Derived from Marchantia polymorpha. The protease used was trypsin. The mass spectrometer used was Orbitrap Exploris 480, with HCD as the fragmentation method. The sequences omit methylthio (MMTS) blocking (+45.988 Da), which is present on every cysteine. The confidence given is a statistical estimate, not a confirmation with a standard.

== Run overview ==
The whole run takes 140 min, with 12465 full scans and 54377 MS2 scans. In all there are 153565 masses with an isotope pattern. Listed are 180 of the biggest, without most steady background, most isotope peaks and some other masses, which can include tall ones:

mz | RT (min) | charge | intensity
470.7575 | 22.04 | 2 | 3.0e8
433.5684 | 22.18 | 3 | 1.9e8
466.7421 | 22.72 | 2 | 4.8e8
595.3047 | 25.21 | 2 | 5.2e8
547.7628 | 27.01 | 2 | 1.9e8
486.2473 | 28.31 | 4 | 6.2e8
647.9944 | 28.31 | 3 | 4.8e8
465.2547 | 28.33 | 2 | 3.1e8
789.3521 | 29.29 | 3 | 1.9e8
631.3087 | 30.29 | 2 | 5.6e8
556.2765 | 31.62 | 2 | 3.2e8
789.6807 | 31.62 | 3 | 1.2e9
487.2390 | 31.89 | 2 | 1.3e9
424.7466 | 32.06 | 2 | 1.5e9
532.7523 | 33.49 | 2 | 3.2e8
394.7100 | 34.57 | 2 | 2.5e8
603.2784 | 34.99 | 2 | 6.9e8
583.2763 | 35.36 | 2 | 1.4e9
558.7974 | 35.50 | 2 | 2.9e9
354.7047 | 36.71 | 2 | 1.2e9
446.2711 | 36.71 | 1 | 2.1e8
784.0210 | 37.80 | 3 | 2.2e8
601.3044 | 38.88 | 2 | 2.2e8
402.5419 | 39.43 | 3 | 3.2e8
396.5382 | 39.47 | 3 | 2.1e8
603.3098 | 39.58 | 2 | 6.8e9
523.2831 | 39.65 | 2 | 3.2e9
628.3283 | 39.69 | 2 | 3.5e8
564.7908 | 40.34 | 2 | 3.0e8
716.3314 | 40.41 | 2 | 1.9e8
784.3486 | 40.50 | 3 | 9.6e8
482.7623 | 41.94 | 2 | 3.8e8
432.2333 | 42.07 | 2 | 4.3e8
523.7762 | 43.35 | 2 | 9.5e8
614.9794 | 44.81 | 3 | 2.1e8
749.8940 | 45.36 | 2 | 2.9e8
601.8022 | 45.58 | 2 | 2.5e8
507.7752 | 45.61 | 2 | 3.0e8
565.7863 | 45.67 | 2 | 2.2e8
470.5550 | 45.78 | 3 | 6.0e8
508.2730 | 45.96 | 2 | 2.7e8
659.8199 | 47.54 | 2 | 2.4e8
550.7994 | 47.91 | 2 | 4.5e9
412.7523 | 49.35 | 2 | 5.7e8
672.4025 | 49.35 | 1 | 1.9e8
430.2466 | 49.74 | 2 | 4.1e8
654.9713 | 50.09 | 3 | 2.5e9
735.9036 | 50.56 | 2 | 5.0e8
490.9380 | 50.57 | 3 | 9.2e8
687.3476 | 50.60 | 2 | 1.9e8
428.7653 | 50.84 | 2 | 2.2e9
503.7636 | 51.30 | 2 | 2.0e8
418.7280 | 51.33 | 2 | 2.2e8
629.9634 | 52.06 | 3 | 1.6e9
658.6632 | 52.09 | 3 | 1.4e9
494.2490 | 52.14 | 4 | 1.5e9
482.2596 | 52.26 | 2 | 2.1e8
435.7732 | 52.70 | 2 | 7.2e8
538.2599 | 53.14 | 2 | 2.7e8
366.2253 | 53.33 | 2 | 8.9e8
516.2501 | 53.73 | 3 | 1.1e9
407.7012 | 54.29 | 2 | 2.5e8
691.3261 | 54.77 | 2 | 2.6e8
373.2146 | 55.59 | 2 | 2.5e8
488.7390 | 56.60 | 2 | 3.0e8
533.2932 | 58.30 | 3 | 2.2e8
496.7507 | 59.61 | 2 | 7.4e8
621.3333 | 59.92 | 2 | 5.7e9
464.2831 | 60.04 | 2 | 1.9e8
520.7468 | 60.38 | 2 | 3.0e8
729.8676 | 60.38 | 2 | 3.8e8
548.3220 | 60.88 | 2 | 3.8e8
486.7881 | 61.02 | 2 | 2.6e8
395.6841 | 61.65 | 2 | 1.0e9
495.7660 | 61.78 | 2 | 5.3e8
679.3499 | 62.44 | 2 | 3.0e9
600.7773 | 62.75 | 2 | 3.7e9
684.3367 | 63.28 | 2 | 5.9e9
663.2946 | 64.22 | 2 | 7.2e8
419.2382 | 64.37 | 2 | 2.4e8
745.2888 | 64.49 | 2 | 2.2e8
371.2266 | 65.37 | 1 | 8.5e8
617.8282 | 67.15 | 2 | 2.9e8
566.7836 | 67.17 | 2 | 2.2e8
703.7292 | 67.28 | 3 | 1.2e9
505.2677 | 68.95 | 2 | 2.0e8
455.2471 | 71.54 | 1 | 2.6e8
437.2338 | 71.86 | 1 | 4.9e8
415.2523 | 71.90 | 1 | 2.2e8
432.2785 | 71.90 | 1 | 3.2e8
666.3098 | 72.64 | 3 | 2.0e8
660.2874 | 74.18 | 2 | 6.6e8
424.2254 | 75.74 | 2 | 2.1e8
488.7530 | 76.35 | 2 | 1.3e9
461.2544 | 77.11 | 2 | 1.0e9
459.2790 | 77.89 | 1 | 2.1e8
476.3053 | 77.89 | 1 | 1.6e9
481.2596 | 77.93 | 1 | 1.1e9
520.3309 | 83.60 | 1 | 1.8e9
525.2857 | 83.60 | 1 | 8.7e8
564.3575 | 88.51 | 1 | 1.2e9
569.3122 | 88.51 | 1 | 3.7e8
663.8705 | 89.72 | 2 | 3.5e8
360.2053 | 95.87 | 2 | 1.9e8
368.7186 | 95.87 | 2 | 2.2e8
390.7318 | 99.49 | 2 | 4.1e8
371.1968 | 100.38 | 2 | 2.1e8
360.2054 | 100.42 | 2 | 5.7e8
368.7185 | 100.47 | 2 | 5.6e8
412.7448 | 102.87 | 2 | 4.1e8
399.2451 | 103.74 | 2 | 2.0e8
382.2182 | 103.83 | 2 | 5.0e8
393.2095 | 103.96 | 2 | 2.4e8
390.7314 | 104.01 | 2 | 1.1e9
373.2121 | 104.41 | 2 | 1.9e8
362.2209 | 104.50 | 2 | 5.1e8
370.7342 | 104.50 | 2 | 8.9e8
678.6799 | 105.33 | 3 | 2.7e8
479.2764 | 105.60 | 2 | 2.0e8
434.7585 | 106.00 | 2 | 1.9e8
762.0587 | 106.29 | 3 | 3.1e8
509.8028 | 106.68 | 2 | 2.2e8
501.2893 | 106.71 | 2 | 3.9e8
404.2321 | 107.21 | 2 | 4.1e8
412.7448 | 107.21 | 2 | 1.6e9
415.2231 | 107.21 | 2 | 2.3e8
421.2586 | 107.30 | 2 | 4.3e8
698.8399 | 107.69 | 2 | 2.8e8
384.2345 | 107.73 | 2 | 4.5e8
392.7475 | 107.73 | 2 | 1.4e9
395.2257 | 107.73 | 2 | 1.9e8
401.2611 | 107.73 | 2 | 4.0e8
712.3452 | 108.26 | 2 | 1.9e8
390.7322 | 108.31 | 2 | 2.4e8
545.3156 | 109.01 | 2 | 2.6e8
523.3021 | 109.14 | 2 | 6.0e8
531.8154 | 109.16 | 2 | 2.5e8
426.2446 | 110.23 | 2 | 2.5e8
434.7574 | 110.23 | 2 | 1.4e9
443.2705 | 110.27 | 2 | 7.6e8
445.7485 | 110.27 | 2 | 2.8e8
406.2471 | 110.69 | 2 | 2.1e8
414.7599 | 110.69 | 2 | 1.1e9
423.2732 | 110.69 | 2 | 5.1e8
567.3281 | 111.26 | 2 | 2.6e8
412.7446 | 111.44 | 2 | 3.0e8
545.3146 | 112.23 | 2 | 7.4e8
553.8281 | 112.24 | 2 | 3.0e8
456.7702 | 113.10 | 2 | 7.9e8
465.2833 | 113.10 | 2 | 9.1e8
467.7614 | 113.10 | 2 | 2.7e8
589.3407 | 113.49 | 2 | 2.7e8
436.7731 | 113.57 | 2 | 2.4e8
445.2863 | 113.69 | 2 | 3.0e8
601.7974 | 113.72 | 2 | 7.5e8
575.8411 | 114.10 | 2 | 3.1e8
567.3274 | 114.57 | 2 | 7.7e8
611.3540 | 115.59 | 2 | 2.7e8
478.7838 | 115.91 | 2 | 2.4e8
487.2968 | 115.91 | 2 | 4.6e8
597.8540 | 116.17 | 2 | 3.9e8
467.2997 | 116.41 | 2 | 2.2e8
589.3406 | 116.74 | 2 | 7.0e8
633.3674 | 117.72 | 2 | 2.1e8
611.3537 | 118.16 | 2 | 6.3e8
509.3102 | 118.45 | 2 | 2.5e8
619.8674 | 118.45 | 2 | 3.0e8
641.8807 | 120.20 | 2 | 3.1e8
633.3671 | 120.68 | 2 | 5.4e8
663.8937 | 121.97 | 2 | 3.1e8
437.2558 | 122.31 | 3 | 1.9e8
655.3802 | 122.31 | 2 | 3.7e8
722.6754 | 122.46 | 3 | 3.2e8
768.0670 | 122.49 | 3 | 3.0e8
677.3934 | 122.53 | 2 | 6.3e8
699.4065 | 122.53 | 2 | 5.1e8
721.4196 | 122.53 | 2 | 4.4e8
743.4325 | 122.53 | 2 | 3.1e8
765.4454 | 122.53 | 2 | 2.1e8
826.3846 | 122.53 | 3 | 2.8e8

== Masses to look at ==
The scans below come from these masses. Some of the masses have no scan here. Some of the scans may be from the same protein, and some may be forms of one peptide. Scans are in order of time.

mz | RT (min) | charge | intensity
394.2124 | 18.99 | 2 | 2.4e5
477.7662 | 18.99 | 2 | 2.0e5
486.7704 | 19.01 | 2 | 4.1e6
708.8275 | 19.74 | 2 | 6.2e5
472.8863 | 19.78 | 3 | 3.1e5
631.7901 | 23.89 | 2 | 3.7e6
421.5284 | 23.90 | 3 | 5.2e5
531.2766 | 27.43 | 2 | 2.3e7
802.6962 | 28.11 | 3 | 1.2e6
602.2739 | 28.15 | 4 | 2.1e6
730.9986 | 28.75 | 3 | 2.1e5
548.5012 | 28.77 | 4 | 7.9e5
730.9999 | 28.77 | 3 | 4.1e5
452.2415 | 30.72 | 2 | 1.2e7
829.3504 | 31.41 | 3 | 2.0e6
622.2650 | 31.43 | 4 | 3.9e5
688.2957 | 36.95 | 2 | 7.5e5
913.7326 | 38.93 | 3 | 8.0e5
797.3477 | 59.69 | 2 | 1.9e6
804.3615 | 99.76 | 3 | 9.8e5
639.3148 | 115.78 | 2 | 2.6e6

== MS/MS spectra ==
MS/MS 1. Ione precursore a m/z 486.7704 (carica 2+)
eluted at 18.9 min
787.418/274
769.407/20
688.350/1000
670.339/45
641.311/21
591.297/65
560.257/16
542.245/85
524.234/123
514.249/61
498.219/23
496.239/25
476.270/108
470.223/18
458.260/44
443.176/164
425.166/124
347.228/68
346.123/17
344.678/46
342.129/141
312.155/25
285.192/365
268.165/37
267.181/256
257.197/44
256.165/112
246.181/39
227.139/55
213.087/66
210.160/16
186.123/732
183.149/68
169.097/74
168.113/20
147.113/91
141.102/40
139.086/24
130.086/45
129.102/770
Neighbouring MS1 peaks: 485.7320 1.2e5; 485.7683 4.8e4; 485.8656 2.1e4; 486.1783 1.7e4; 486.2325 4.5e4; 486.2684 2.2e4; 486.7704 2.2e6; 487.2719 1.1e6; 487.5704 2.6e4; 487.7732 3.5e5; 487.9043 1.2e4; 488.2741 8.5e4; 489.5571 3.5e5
Fragment matches: y1 +K at 147.113; y2 +V at 246.181; y3 +T at 347.228; y4 +E at 476.270; y5 +D at 591.297; y6 +P at 688.350; y6²⁺ at 344.678; y7 +V at 787.418; y8²⁺ +K at 458.260; b2 +GK at 186.123; b3 +V at 285.192; y1-H2O at 129.102; y1-NH3 at 130.086; y6-H2O at 670.339; y7-H2O at 769.407; b2-H2O at 168.113; b2-NH3 at 169.097; b3-H2O at 267.181; b3-NH3 at 268.165; a3 at 257.197; int. PD at 213.087; int. VPD at 312.155; int. PDE at 342.129; int. DET at 346.123; int. PDET at 443.176; int. PDETV at 542.245
Assignment: GKVPDETVK
Confidence in the match: almost certain, 99%
Other possibilities: none in contention
Protein: Tudor domain-containing protein (Mp_3g13850, A0AAF6B0I8)

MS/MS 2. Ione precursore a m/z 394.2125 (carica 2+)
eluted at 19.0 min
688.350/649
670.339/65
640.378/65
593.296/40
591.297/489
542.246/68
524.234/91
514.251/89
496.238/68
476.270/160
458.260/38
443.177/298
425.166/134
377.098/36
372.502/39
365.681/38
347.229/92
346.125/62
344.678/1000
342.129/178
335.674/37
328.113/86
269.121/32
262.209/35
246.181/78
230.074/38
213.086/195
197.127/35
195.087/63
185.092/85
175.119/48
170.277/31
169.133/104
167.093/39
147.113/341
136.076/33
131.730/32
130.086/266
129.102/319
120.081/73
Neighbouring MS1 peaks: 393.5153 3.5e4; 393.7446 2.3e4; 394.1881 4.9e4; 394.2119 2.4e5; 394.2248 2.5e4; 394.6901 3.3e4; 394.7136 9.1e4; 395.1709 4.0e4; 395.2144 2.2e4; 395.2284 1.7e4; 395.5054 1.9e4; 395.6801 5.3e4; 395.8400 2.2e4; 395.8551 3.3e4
Relative to scan 1, the neutral mass is about 185.12 Da lighter. The peaks in common include that scan's y1, y2, y3, y4, y5, y6 and y6²⁺.
Fragment matches: y1 +K at 147.113; y2 +V at 246.181; y3 +T at 347.229; y4 +E at 476.270; y5 +D at 591.297; y6 +P at 688.350; y6²⁺ at 344.678; b2 +VP at 197.127; b5 +DET at 542.246; y1-H2O at 129.102; y1-NH3 at 130.086; y4-H2O at 458.260; y6-H2O at 670.339; y6-H2O²⁺ at 335.674; b5-H2O at 524.234; a2 at 169.133; a5 at 514.251; int. PD-CO at 185.092; int. PD at 213.086; int. DET-H2O at 328.113; int. PDE at 342.129; int. DET at 346.125; int. PDET at 443.177
Assignment: VPDETVK
Confidence in the match: almost certain, 99%
Other possibilities: none in contention
Protein: Tudor domain-containing protein (Mp_3g13850, A0AAF6B0I8)

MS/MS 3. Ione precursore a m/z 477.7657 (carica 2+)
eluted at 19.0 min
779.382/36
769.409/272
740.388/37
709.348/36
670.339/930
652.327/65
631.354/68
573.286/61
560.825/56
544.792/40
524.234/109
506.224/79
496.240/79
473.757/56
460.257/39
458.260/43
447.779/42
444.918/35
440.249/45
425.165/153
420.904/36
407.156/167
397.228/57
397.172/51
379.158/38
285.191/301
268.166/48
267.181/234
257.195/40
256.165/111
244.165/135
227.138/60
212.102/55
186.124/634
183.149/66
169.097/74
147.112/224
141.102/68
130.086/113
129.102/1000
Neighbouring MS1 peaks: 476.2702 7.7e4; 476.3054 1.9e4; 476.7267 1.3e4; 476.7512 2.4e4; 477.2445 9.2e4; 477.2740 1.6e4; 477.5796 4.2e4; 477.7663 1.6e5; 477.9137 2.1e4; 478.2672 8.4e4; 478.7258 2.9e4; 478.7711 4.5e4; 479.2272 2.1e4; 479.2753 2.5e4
Against scan 1, this peptide measures about 18.01 Da lighter. The peaks in common include that scan's b2, b3 and y1. Shifted by that mass: that scan's y4 to 458.260, y5 to 573.286, y6 to 670.339, y7 to 769.409.
Fragment matches: y1 +K at 147.112; y4 +ET[-18.0106]V at 458.260; y5 +D at 573.286; y6 +P at 670.339; y7 +V at 769.409; b2 +GK at 186.124; b3 +V at 285.191; b7 at 709.348; y1-H2O at 129.102; y1-NH3 at 130.086; y4-H2O at 440.249; y6-H2O at 652.327; b2-NH3 at 169.097; b3-H2O at 267.181; b3-NH3 at 268.166; a3 at 257.195; int. PDET[-18.0106] at 425.165; int. PDET[-18.0106]V at 524.234
Assignment: GKVPDET[-18.0106]VK
Confidence in the match: about even, 60%
Other possibilities: GKVPDE[-18.0106]TVK [less likely, 30%]
Protein: Tudor domain-containing protein (Mp_3g13850, A0AAF6B0I8)

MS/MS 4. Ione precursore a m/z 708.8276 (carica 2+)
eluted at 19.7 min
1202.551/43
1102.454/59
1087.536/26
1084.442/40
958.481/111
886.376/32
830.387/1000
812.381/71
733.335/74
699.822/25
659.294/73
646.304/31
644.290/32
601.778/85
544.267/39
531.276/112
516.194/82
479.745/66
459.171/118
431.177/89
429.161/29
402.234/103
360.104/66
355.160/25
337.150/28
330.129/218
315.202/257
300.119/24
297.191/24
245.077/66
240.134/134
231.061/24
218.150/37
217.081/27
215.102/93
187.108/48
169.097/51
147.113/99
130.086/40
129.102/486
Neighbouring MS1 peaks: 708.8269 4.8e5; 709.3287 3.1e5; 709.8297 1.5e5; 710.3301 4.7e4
Fragment matches: y1 +K at 147.113; y2 +A at 218.150; y3 +P at 315.202; y4 +S at 402.234; y5 +E at 531.276; y6 +D at 646.304; y7 +S at 733.335; y8 +P at 830.387; y9 +K at 958.481; y9²⁺ at 479.745; y10²⁺ +E at 544.267; y11 +D at 1202.551; y11²⁺ at 601.778; y12²⁺ +D at 659.294; b2 +VD at 215.102; b3 +D at 330.129; b4 +E at 459.171; b8 at 886.376; b10 +ES at 1102.454; y1-H2O at 129.102; y1-NH3 at 130.086; y3-H2O at 297.191; y8-H2O at 812.381; b10-H2O at 1084.442; a2 at 187.108; a4 at 431.177; prec-H2O²⁺ at 699.822; int. PA at 169.097; int. ES at 217.081; int. DD at 231.061; int. DE at 245.077; int. PSD at 300.119; int. DDE at 360.104; int. PSDE at 429.161; int. PSDES at 516.194
Assignment: VDDEKPSDESPAK
Confidence in the match: almost certain, 99%
Other possibilities: none in contention
Protein: Tudor domain-containing protein (Mp_3g13850, A0AAF6B0I8)

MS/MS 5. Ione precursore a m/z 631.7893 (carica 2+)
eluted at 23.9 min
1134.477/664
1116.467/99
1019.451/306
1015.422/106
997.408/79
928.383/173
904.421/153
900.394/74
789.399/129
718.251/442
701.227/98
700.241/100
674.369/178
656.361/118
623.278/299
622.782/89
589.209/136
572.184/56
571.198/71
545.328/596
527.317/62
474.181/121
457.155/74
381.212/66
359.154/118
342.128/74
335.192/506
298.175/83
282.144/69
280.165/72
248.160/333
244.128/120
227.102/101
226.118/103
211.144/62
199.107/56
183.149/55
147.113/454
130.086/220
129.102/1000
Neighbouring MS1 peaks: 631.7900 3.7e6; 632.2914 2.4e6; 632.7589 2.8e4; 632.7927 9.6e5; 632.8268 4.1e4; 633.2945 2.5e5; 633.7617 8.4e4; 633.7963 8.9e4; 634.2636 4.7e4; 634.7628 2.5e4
Fragment matches: y1 +K at 147.113; y2 +T at 248.160; y3 +S at 335.192; y5 +PL at 545.328; y6 +E at 674.369; y7 +D at 789.399; y8 +D at 904.421; y9 +D at 1019.451; y10 +D at 1134.477; b2 +KD at 244.128; b3 +D at 359.154; b4 +D at 474.181; b5 +D at 589.209; b6 +E at 718.251; b8 +PL at 928.383; b9 +S at 1015.422; b10 +T at 1116.467; y1-H2O at 129.102; y1-NH3 at 130.086; y5-H2O at 527.317; y6-H2O at 656.361; b2-H2O at 226.118; b2-NH3 at 227.102; b3-NH3 at 342.128; b4-NH3 at 457.155; b5-H2O at 571.198; b5-NH3 at 572.184; b6-H2O at 700.241; b6-NH3 at 701.227; b9-H2O at 997.408; a8 at 900.394; prec-H2O²⁺ at 622.782; prec-NH3²⁺ at 623.278; int. PL-CO at 183.149; int. PL at 211.144; int. PLS-H2O at 280.165; int. PLS at 298.175
Assignment: KDDDDEPLSTK
Confidence in the match: almost certain, 99%
Other possibilities: none in contention
Protein: Tudor domain-containing protein (Mp_3g13850, A0AAF6B0I8)

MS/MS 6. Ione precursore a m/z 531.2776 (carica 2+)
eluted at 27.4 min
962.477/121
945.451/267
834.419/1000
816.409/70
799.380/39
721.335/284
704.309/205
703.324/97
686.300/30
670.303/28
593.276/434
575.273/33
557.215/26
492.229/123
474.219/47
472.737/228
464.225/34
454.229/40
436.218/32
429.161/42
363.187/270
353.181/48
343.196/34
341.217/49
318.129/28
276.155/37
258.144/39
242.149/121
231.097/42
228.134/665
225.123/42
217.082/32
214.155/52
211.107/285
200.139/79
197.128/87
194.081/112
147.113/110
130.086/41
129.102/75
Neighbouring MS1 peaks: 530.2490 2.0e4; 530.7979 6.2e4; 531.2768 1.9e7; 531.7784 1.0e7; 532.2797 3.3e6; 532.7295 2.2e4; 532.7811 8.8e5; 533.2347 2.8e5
Fragment matches: y1 +K at 147.113; y2 +E at 276.155; y3 +S at 363.187; y4 +E at 492.229; y5 +T at 593.276; y6 +Q at 721.335; y7 +L at 834.419; y8 +Q at 962.477; b2 +VQ at 228.134; b3 +L at 341.217; y1-H2O at 129.102; y1-NH3 at 130.086; y2-H2O at 258.144; y4-H2O at 474.219; y6-H2O at 703.324; y6-NH3 at 704.309; y7-H2O at 816.409; y8-NH3 at 945.451; y8-H2O²⁺ at 472.737; b2-NH3 at 211.107; a2 at 200.139; int. QL-CO at 214.155; int. ES at 217.082; int. TE at 231.097; int. QL at 242.149; int. TES at 318.129; int. LQT at 343.196
Assignment: VQLQTESEK
Confidence in the match: almost certain, 99%
Other possibilities: none in contention
Protein: Tudor domain-containing protein (Mp_3g13850, A0AAF6B0I8)

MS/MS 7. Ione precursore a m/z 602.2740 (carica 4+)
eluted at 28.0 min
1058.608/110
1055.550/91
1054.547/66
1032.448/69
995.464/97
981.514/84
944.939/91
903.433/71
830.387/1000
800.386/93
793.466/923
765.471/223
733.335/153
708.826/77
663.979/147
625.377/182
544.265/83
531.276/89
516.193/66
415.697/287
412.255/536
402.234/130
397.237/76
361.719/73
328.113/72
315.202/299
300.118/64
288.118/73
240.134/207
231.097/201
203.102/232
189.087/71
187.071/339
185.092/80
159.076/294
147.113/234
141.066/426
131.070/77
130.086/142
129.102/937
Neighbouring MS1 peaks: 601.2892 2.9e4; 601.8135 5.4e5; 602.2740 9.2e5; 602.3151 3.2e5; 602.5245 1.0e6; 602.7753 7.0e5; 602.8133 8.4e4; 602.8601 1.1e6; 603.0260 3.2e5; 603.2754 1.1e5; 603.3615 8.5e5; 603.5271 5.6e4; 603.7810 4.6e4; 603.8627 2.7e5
Against scan 4, this peptide measures about 989.43 Da heavier. Shared peaks include scan 4's y1, y3, y4, y5, y7, y8 and y10²⁺.
Fragment matches: y1 +K at 147.113; y3 +PA at 315.202; y4 +S at 402.234; y5 +E at 531.276; y7 +SD at 733.335; y8 +P at 830.387; y8²⁺ at 415.697; y10²⁺ +EK at 544.265; y13²⁺ +VDD at 708.826; y17²⁺ at 944.939; y18²⁺ +T at 995.464; y18³⁺ at 663.979; b2 +AD at 187.071; b3 +T at 288.118; y1-H2O at 129.102; y1-NH3 at 130.086; a2 at 159.076; int. PS at 185.092; int. TS at 189.087; int. TE-CO at 203.102; int. TE at 231.097; int. PSD at 300.118; int. PSDES at 516.193
Assignment: ADTETSQEKVDDEKPSDESPAK
Confidence in the match: almost certain, 99%
Other possibilities: none in contention
Protein: Tudor domain-containing protein (Mp_3g13850, A0AAF6B0I8)
Apparently also in the isolation window: RVVAQAPAPPAK, charge 2, m/z 602.86; its peaks: y4 at 412.255; b6 at 625.377; b8 at 793.466; b11 at 1058.608

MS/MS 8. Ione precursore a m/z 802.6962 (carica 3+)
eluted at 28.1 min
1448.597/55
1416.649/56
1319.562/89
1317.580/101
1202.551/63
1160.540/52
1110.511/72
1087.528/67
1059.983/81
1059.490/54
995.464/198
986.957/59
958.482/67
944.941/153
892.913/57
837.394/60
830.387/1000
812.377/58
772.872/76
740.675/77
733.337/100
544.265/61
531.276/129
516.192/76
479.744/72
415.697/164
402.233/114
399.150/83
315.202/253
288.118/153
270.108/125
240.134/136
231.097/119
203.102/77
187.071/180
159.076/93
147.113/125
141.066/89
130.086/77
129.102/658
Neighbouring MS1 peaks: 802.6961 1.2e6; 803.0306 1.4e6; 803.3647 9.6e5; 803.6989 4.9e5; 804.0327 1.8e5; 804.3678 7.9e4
The same neutral mass as scan 7, at another charge and at about the same time. The peaks in common include that scan's y4, y5, y7, y8, y8²⁺, y10²⁺, y17²⁺ and y18²⁺.
Fragment matches: y1 +K at 147.113; y3 +PA at 315.202; y4 +S at 402.233; y5 +E at 531.276; y7 +SD at 733.337; y8 +P at 830.387; y8²⁺ at 415.697; y9 +K at 958.482; y9²⁺ at 479.744; y10 +E at 1087.528; y10²⁺ at 544.265; y11 +D at 1202.551; y12 +D at 1317.580; y13 +V at 1416.649; y14²⁺ +K at 772.872; y17²⁺ +SQE at 944.941; y18²⁺ +T at 995.464; y19²⁺ +E at 1059.983; y20²⁺ +T at 1110.511; y20³⁺ at 740.675; b2 +AD at 187.071; b3 +T at 288.118; b12 at 1319.562; b13 +E at 1448.597; y1-H2O at 129.102; y1-NH3 at 130.086; y8-H2O at 812.377; y16-NH3²⁺ at 892.913; y18-NH3²⁺ at 986.957; b3-H2O at 270.108; b4-H2O at 399.150; a2 at 159.076; int. TE-CO at 203.102; int. TE at 231.097; int. PSDES at 516.192
Assignment: ADTETSQEKVDDEKPSDESPAK
Confidence in the match: almost certain, 99%
Other possibilities: none in contention
Protein: Tudor domain-containing protein (Mp_3g13850, A0AAF6B0I8)

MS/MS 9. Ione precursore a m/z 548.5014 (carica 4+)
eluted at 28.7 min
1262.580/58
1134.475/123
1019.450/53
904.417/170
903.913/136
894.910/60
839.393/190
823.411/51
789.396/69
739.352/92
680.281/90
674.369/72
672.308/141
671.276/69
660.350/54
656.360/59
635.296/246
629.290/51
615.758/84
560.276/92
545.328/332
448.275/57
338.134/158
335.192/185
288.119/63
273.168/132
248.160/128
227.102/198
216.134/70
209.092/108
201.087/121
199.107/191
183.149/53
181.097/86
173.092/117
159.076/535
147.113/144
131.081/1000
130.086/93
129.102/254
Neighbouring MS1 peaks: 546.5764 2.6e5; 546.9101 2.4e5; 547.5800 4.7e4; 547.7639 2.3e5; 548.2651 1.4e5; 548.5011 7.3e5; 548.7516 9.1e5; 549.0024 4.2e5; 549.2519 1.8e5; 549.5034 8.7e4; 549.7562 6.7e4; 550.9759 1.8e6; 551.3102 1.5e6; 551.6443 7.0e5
Compared with scan 5, the neutral mass is about 928.41 Da heavier. Recurring here: that scan's y2, y3, y5, y6, y7, y8, y9 and y10.
Fragment matches: y1 +K at 147.113; y2 +T at 248.160; y3 +S at 335.192; y4 +L at 448.275; y5 +P at 545.328; y5²⁺ at 273.168; y6 +E at 674.369; y7 +D at 789.396; y8 +D at 904.417; y9 +D at 1019.450; y10 +D at 1134.475; y11 +K at 1262.580; y13²⁺ +SK at 739.352; y15²⁺ +AE at 839.393; y16²⁺ +E at 903.913; y17³⁺ +P at 635.296; b2 +SA at 159.076; b3 +E at 288.119; y1-H2O at 129.102; y1-NH3 at 130.086; y6-H2O at 656.360; y16-H2O²⁺ at 894.910; a2 at 131.081; int. AE-CO at 173.092; int. EP-CO at 199.107; int. AE at 201.087; int. EP-H2O at 209.092; int. SK at 216.134; int. EP at 227.102
Assignment: SAEPEAESKKDDDDEPLSTK
Confidence in the match: almost certain, 99%
Other possibilities: none in contention
Protein: Tudor domain-containing protein (Mp_3g13850, A0AAF6B0I8)

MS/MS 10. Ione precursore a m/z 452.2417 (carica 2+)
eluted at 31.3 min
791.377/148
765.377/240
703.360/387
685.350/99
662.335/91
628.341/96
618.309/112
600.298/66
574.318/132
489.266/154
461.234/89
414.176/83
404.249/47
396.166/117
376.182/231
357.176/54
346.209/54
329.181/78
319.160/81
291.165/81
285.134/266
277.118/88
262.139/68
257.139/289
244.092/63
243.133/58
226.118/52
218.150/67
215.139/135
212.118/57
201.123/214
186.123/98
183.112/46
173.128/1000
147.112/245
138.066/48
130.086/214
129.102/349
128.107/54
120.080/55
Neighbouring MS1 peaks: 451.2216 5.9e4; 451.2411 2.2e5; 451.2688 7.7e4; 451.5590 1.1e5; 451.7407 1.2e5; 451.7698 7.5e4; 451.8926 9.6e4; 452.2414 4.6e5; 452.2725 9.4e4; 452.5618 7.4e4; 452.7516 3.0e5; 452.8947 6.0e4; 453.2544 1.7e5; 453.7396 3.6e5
Fragment matches: y1 +K at 147.112; y2 +A at 218.150; y3 +Q at 346.209; y4 +D at 461.234; y5 +L at 574.318; y6 +E at 703.360; b2 +TV at 201.123; y1-H2O at 129.102; y1-NH3 at 130.086; y3-NH3 at 329.181; y6-H2O at 685.350; b2-H2O at 183.112; a2 at 173.128; int. EL-CO at 215.139; int. EL at 243.133; int. DQ at 244.092; int. LDQ at 357.176
Assignment: TVELDQAK
Confidence in the match: almost certain, 99%
Other possibilities: none in contention
Protein: Tudor domain-containing protein (Mp_3g13850, A0AAF6B0I8)
Apparently also in the isolation window: HFEIGGDK, charge 2, m/z 451.72; its peaks: y2 at 262.139; b2 at 285.134; y3 at 319.160; y4 at 376.182; b3 at 414.176; y5 at 489.266; y6 at 618.309; y7 at 765.377

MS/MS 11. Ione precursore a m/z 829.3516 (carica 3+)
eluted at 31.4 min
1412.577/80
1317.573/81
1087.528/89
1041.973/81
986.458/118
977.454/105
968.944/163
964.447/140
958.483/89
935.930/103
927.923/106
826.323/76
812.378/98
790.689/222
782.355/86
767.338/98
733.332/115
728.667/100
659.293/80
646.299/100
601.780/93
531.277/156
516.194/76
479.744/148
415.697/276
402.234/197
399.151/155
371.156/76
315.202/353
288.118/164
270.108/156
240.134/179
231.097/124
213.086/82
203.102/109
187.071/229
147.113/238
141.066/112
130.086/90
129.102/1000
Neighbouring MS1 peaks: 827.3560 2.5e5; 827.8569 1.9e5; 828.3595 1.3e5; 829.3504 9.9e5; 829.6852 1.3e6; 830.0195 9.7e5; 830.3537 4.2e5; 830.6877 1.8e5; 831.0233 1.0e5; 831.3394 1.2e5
Against scan 7, the neutral mass is about 79.97 Da heavier. The peaks in common include scan 7's b2, b3, y1, y3, y4, y5, y7 and y8²⁺.
Fragment matches: y1 +K at 147.113; y3 +PA at 315.202; y4 +S at 402.234; y5 +E at 531.277; y6 +D at 646.299; y7 +S at 733.332; y8²⁺ +P at 415.697; y9 +K at 958.483; y9²⁺ at 479.744; y10 +E at 1087.528; y11²⁺ +D at 601.780; y12 +D at 1317.573; y12²⁺ at 659.293; b2 +AD at 187.071; b3 +T at 288.118; y1-H2O at 129.102; y1-NH3 at 130.086; y8-H2O at 812.378; y17-H3PO4²⁺ at 935.930; y18-H3PO4²⁺ at 986.458; b3-H2O at 270.108; b4-H2O at 399.151; int. TE-CO at 203.102; int. TE-H2O at 213.086; int. TE at 231.097; int. PSDES at 516.194
Assignment: ADTETS[+79.9663]QEKVDDEKPSDESPAK
Confidence in the match: highly likely, 95%
Other possibilities: none in contention
Protein: Tudor domain-containing protein (Mp_3g13850, A0AAF6B0I8)

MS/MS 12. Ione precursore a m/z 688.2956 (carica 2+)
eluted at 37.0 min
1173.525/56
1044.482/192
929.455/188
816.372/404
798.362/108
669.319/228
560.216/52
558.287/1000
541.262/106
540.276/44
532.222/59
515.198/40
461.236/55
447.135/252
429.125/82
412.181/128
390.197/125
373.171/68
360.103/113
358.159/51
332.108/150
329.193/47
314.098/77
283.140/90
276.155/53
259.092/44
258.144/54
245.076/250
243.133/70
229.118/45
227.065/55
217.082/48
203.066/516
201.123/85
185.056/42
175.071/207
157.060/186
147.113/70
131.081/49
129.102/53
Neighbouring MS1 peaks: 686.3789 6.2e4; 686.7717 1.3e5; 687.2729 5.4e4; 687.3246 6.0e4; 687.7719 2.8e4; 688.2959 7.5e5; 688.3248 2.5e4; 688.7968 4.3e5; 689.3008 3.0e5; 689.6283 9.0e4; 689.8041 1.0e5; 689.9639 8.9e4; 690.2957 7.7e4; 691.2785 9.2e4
Fragment matches: y1 +K at 147.113; y2 +E at 276.155; y3 +N at 390.197; y4 +A at 461.236; y5 +P at 558.287; y7 +EE at 816.372; y8 +L at 929.455; y9 +D at 1044.482; y10 +E at 1173.525; b2 +SD at 203.066; b3 +E at 332.108; b4 +D at 447.135; b5 +L at 560.216; y1-H2O at 129.102; y2-H2O at 258.144; y3-NH3 at 373.171; y5-H2O at 540.276; y5-NH3 at 541.262; y6-H2O at 669.319; y7-H2O at 798.362; b2-H2O at 185.056; b3-H2O at 314.098; b4-H2O at 429.125; a2 at 175.071; a5 at 532.222; int. DL-CO at 201.123; int. DE-CO at 217.082; int. DE-H2O at 227.065; int. DL at 229.118; int. LE at 243.133; int. DE at 245.076; int. EE at 259.092; int. PAN at 283.140; int. EDL at 358.159; int. DED at 360.103; int. EPAN at 412.181
Assignment: SDEDLEEPANEK
Confidence in the match: almost certain, 99%
Other possibilities: none in contention
Protein: Tudor domain-containing protein (Mp_3g13850, A0AAF6B0I8)

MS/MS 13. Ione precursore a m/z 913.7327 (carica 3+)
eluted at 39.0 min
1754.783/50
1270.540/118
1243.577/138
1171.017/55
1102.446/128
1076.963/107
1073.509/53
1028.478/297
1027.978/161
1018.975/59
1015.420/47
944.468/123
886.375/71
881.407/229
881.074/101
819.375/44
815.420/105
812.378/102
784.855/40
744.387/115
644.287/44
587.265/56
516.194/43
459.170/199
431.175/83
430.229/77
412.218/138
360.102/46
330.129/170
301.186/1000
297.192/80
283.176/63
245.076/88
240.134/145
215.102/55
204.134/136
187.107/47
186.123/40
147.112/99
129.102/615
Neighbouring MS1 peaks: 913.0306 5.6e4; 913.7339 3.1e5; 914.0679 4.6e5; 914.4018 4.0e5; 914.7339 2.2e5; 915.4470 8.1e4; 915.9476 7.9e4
Compared with scan 4, the neutral mass is about 1322.54 Da heavier. The peaks in common include scan 4's b2, b3, b4, b8, b10 and y1.
Fragment matches: y1 +K at 147.112; y2 +G at 204.134; y3 +P at 301.186; y4 +E at 430.229; y8 at 744.387; y9 +A at 815.420; y10 +E at 944.468; y11 +E at 1073.509; y16²⁺ at 819.375; y21²⁺ at 1076.963; b2 +VD at 215.102; b3 +D at 330.129; b4 +E at 459.170; b5 +K at 587.265; b8 +PSD at 886.375; b9 +E at 1015.420; b10 +S at 1102.446; b12 +PA at 1270.540; y1-H2O at 129.102; y2-H2O at 186.123; y3-H2O at 283.176; y4-H2O at 412.218; y13-H3PO4 at 1243.577; y21-H3PO4²⁺ at 1027.978; b15-H3PO4²⁺ at 784.855; b23-H3PO4²⁺ at 1171.017; a2 at 187.107; a4 at 431.175; prec-H3PO4³⁺ at 881.074; int. DE at 245.076; int. PAK at 297.192; int. DDE at 360.102; int. PSDES at 516.194; prec-H3PO4³⁺ 13C at 881.407; y21-H3PO4²⁺ 13C at 1028.478
Assignment: VDDEKPSDESPAKS[+79.9663]TEEAGGTVEPGK
Confidence in the match: more likely than not, 70%
Other possibilities: VDDEKPSDESPAKST[+79.9663]EEAGGTVEPGK [less likely, 25%]
Protein: Tudor domain-containing protein (Mp_3g13850, A0AAF6B0I8)

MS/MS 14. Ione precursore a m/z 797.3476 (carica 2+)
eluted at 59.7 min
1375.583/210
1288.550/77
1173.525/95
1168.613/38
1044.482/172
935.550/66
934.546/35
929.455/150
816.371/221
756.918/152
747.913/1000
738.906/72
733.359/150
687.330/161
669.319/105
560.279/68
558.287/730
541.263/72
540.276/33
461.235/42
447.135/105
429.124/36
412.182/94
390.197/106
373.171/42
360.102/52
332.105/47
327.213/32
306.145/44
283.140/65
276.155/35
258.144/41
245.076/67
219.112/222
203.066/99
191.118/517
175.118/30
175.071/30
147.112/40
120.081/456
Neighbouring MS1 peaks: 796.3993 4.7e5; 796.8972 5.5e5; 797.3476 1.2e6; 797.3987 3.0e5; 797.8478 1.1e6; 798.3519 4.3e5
Compared with scan 12, the neutral mass is about 218.10 Da heavier. Shared peaks include scan 12's y2, y3, y4, y5, y7, y8, y9 and y10.
Fragment matches: y1 +K at 147.112; y2 +E at 276.155; y3 +N at 390.197; y4 +A at 461.235; y5 +P at 558.287; y6 +E at 687.330; y7 +E at 816.371; y8 +L at 929.455; y9 +D at 1044.482; y10 +E at 1173.525; y11 +D at 1288.550; y12 +S at 1375.583; b2 +AF at 219.112; b3 +S at 306.145; y2-H2O at 258.144; y3-NH3 at 373.171; y5-H2O at 540.276; y5-NH3 at 541.263; y6-H2O at 669.319; a2 at 191.118; int. SD-CO at 175.071; int. SD at 203.066; int. DE at 245.076; int. PAN at 283.140; int. DED at 360.102; int. EPAN at 412.182; int. SDED at 447.135; imm(F) at 120.081
Assignment: AFSDEDLEEPANEK
Confidence in the match: almost certain, 99%
Other possibilities: none in contention
Protein: Tudor domain-containing protein (Mp_3g13850, A0AAF6B0I8)

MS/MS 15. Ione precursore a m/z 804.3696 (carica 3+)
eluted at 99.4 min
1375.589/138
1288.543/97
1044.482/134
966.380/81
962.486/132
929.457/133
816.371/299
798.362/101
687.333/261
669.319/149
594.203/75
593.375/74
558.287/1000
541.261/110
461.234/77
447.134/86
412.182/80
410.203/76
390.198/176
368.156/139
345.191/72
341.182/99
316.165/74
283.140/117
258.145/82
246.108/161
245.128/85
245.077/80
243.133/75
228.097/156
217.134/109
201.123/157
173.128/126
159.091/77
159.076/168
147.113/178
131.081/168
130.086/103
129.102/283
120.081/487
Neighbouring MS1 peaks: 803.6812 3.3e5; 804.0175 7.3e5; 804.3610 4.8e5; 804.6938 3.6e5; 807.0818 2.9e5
Against scan 14, the neutral mass is about 817.41 Da heavier. Recurring here: that scan's y4, y5, y6, y7, y8, y9, y11 and y12.
Fragment matches: y1 +K at 147.113; y3 +NE at 390.198; y4 +A at 461.234; y5 +P at 558.287; y6 +E at 687.333; y7 +E at 816.371; y8 +L at 929.457; y9 +D at 1044.482; y11 +DE at 1288.543; y12 +S at 1375.589; b2 +SA at 159.076; b3 +S at 246.108; y1-H2O at 129.102; y1-NH3 at 130.086; y2-H2O at 258.145; y5-NH3 at 541.261; y6-H2O at 669.319; b3-H2O at 228.097; b4-H2O at 341.182; a2 at 131.081; prec-H2O³⁺ at 798.362; int. SI-CO at 173.128; int. SI at 201.123; int. PF-CO at 217.134; int. LE at 243.133; int. DE at 245.077; int. PF at 245.128; int. PAN at 283.140; int. PFA at 316.165; int. EPAN at 412.182; int. SDED at 447.134; imm(F) at 120.081
Assignment: SASISAGPFAFSDEDLEEPANEK
Confidence in the match: almost certain, 99%
Other possibilities: none in contention
Protein: Tudor domain-containing protein (Mp_3g13850, A0AAF6B0I8)

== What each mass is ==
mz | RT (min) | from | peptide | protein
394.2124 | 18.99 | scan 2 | VPDETVK | Tudor domain-containing protein (A0AAF6B0I8)
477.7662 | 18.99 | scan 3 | GKVPDET[-18.0106]VK (site uncertain) | Tudor domain-containing protein (A0AAF6B0I8)
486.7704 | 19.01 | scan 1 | GKVPDETVK | Tudor domain-containing protein (A0AAF6B0I8)
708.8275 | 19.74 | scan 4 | VDDEKPSDESPAK | Tudor domain-containing protein (A0AAF6B0I8)
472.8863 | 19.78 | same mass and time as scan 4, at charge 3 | VDDEKPSDESPAK | Tudor domain-containing protein (A0AAF6B0I8)
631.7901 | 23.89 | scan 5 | KDDDDEPLSTK | Tudor domain-containing protein (A0AAF6B0I8)
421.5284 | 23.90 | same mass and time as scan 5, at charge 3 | KDDDDEPLSTK | Tudor domain-containing protein (A0AAF6B0I8)
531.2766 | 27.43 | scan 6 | VQLQTESEK | Tudor domain-containing protein (A0AAF6B0I8)
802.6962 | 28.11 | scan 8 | ADTETSQEKVDDEKPSDESPAK | Tudor domain-containing protein (A0AAF6B0I8)
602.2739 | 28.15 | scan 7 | ADTETSQEKVDDEKPSDESPAK | Tudor domain-containing protein (A0AAF6B0I8)
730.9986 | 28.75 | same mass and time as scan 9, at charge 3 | SAEPEAESKKDDDDEPLSTK | Tudor domain-containing protein (A0AAF6B0I8)
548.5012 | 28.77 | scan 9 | SAEPEAESKKDDDDEPLSTK | Tudor domain-containing protein (A0AAF6B0I8)
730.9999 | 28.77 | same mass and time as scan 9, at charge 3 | SAEPEAESKKDDDDEPLSTK | Tudor domain-containing protein (A0AAF6B0I8)
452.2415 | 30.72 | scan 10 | TVELDQAK | Tudor domain-containing protein (A0AAF6B0I8)
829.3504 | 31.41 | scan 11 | ADTETS[+79.9663]QEKVDDEKPSDESPAK | Tudor domain-containing protein (A0AAF6B0I8)
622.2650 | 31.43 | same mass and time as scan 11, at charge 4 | ADTETS[+79.9663]QEKVDDEKPSDESPAK | Tudor domain-containing protein (A0AAF6B0I8)
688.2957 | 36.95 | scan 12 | SDEDLEEPANEK | Tudor domain-containing protein (A0AAF6B0I8)
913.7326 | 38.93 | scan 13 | VDDEKPSDESPAKS[+79.9663]TEEAGGTVEPGK (site uncertain) | Tudor domain-containing protein (A0AAF6B0I8)
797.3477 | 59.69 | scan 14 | AFSDEDLEEPANEK | Tudor domain-containing protein (A0AAF6B0I8)
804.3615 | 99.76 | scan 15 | SASISAGPFAFSDEDLEEPANEK | Tudor domain-containing protein (A0AAF6B0I8)
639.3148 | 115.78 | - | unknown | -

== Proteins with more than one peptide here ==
- Scans 1, 2, 3, 4, 5, 6, 7, 8, 9, 10, 11, 12, 13, 14 and 15: 12 peptides of Tudor domain-containing protein (Mp_3g13850, A0AAF6B0I8). These scans cover residues 1511-1533, 1770-1777, 1796-1804, 1816-1859 and 1876-1895 of its 1900 residues.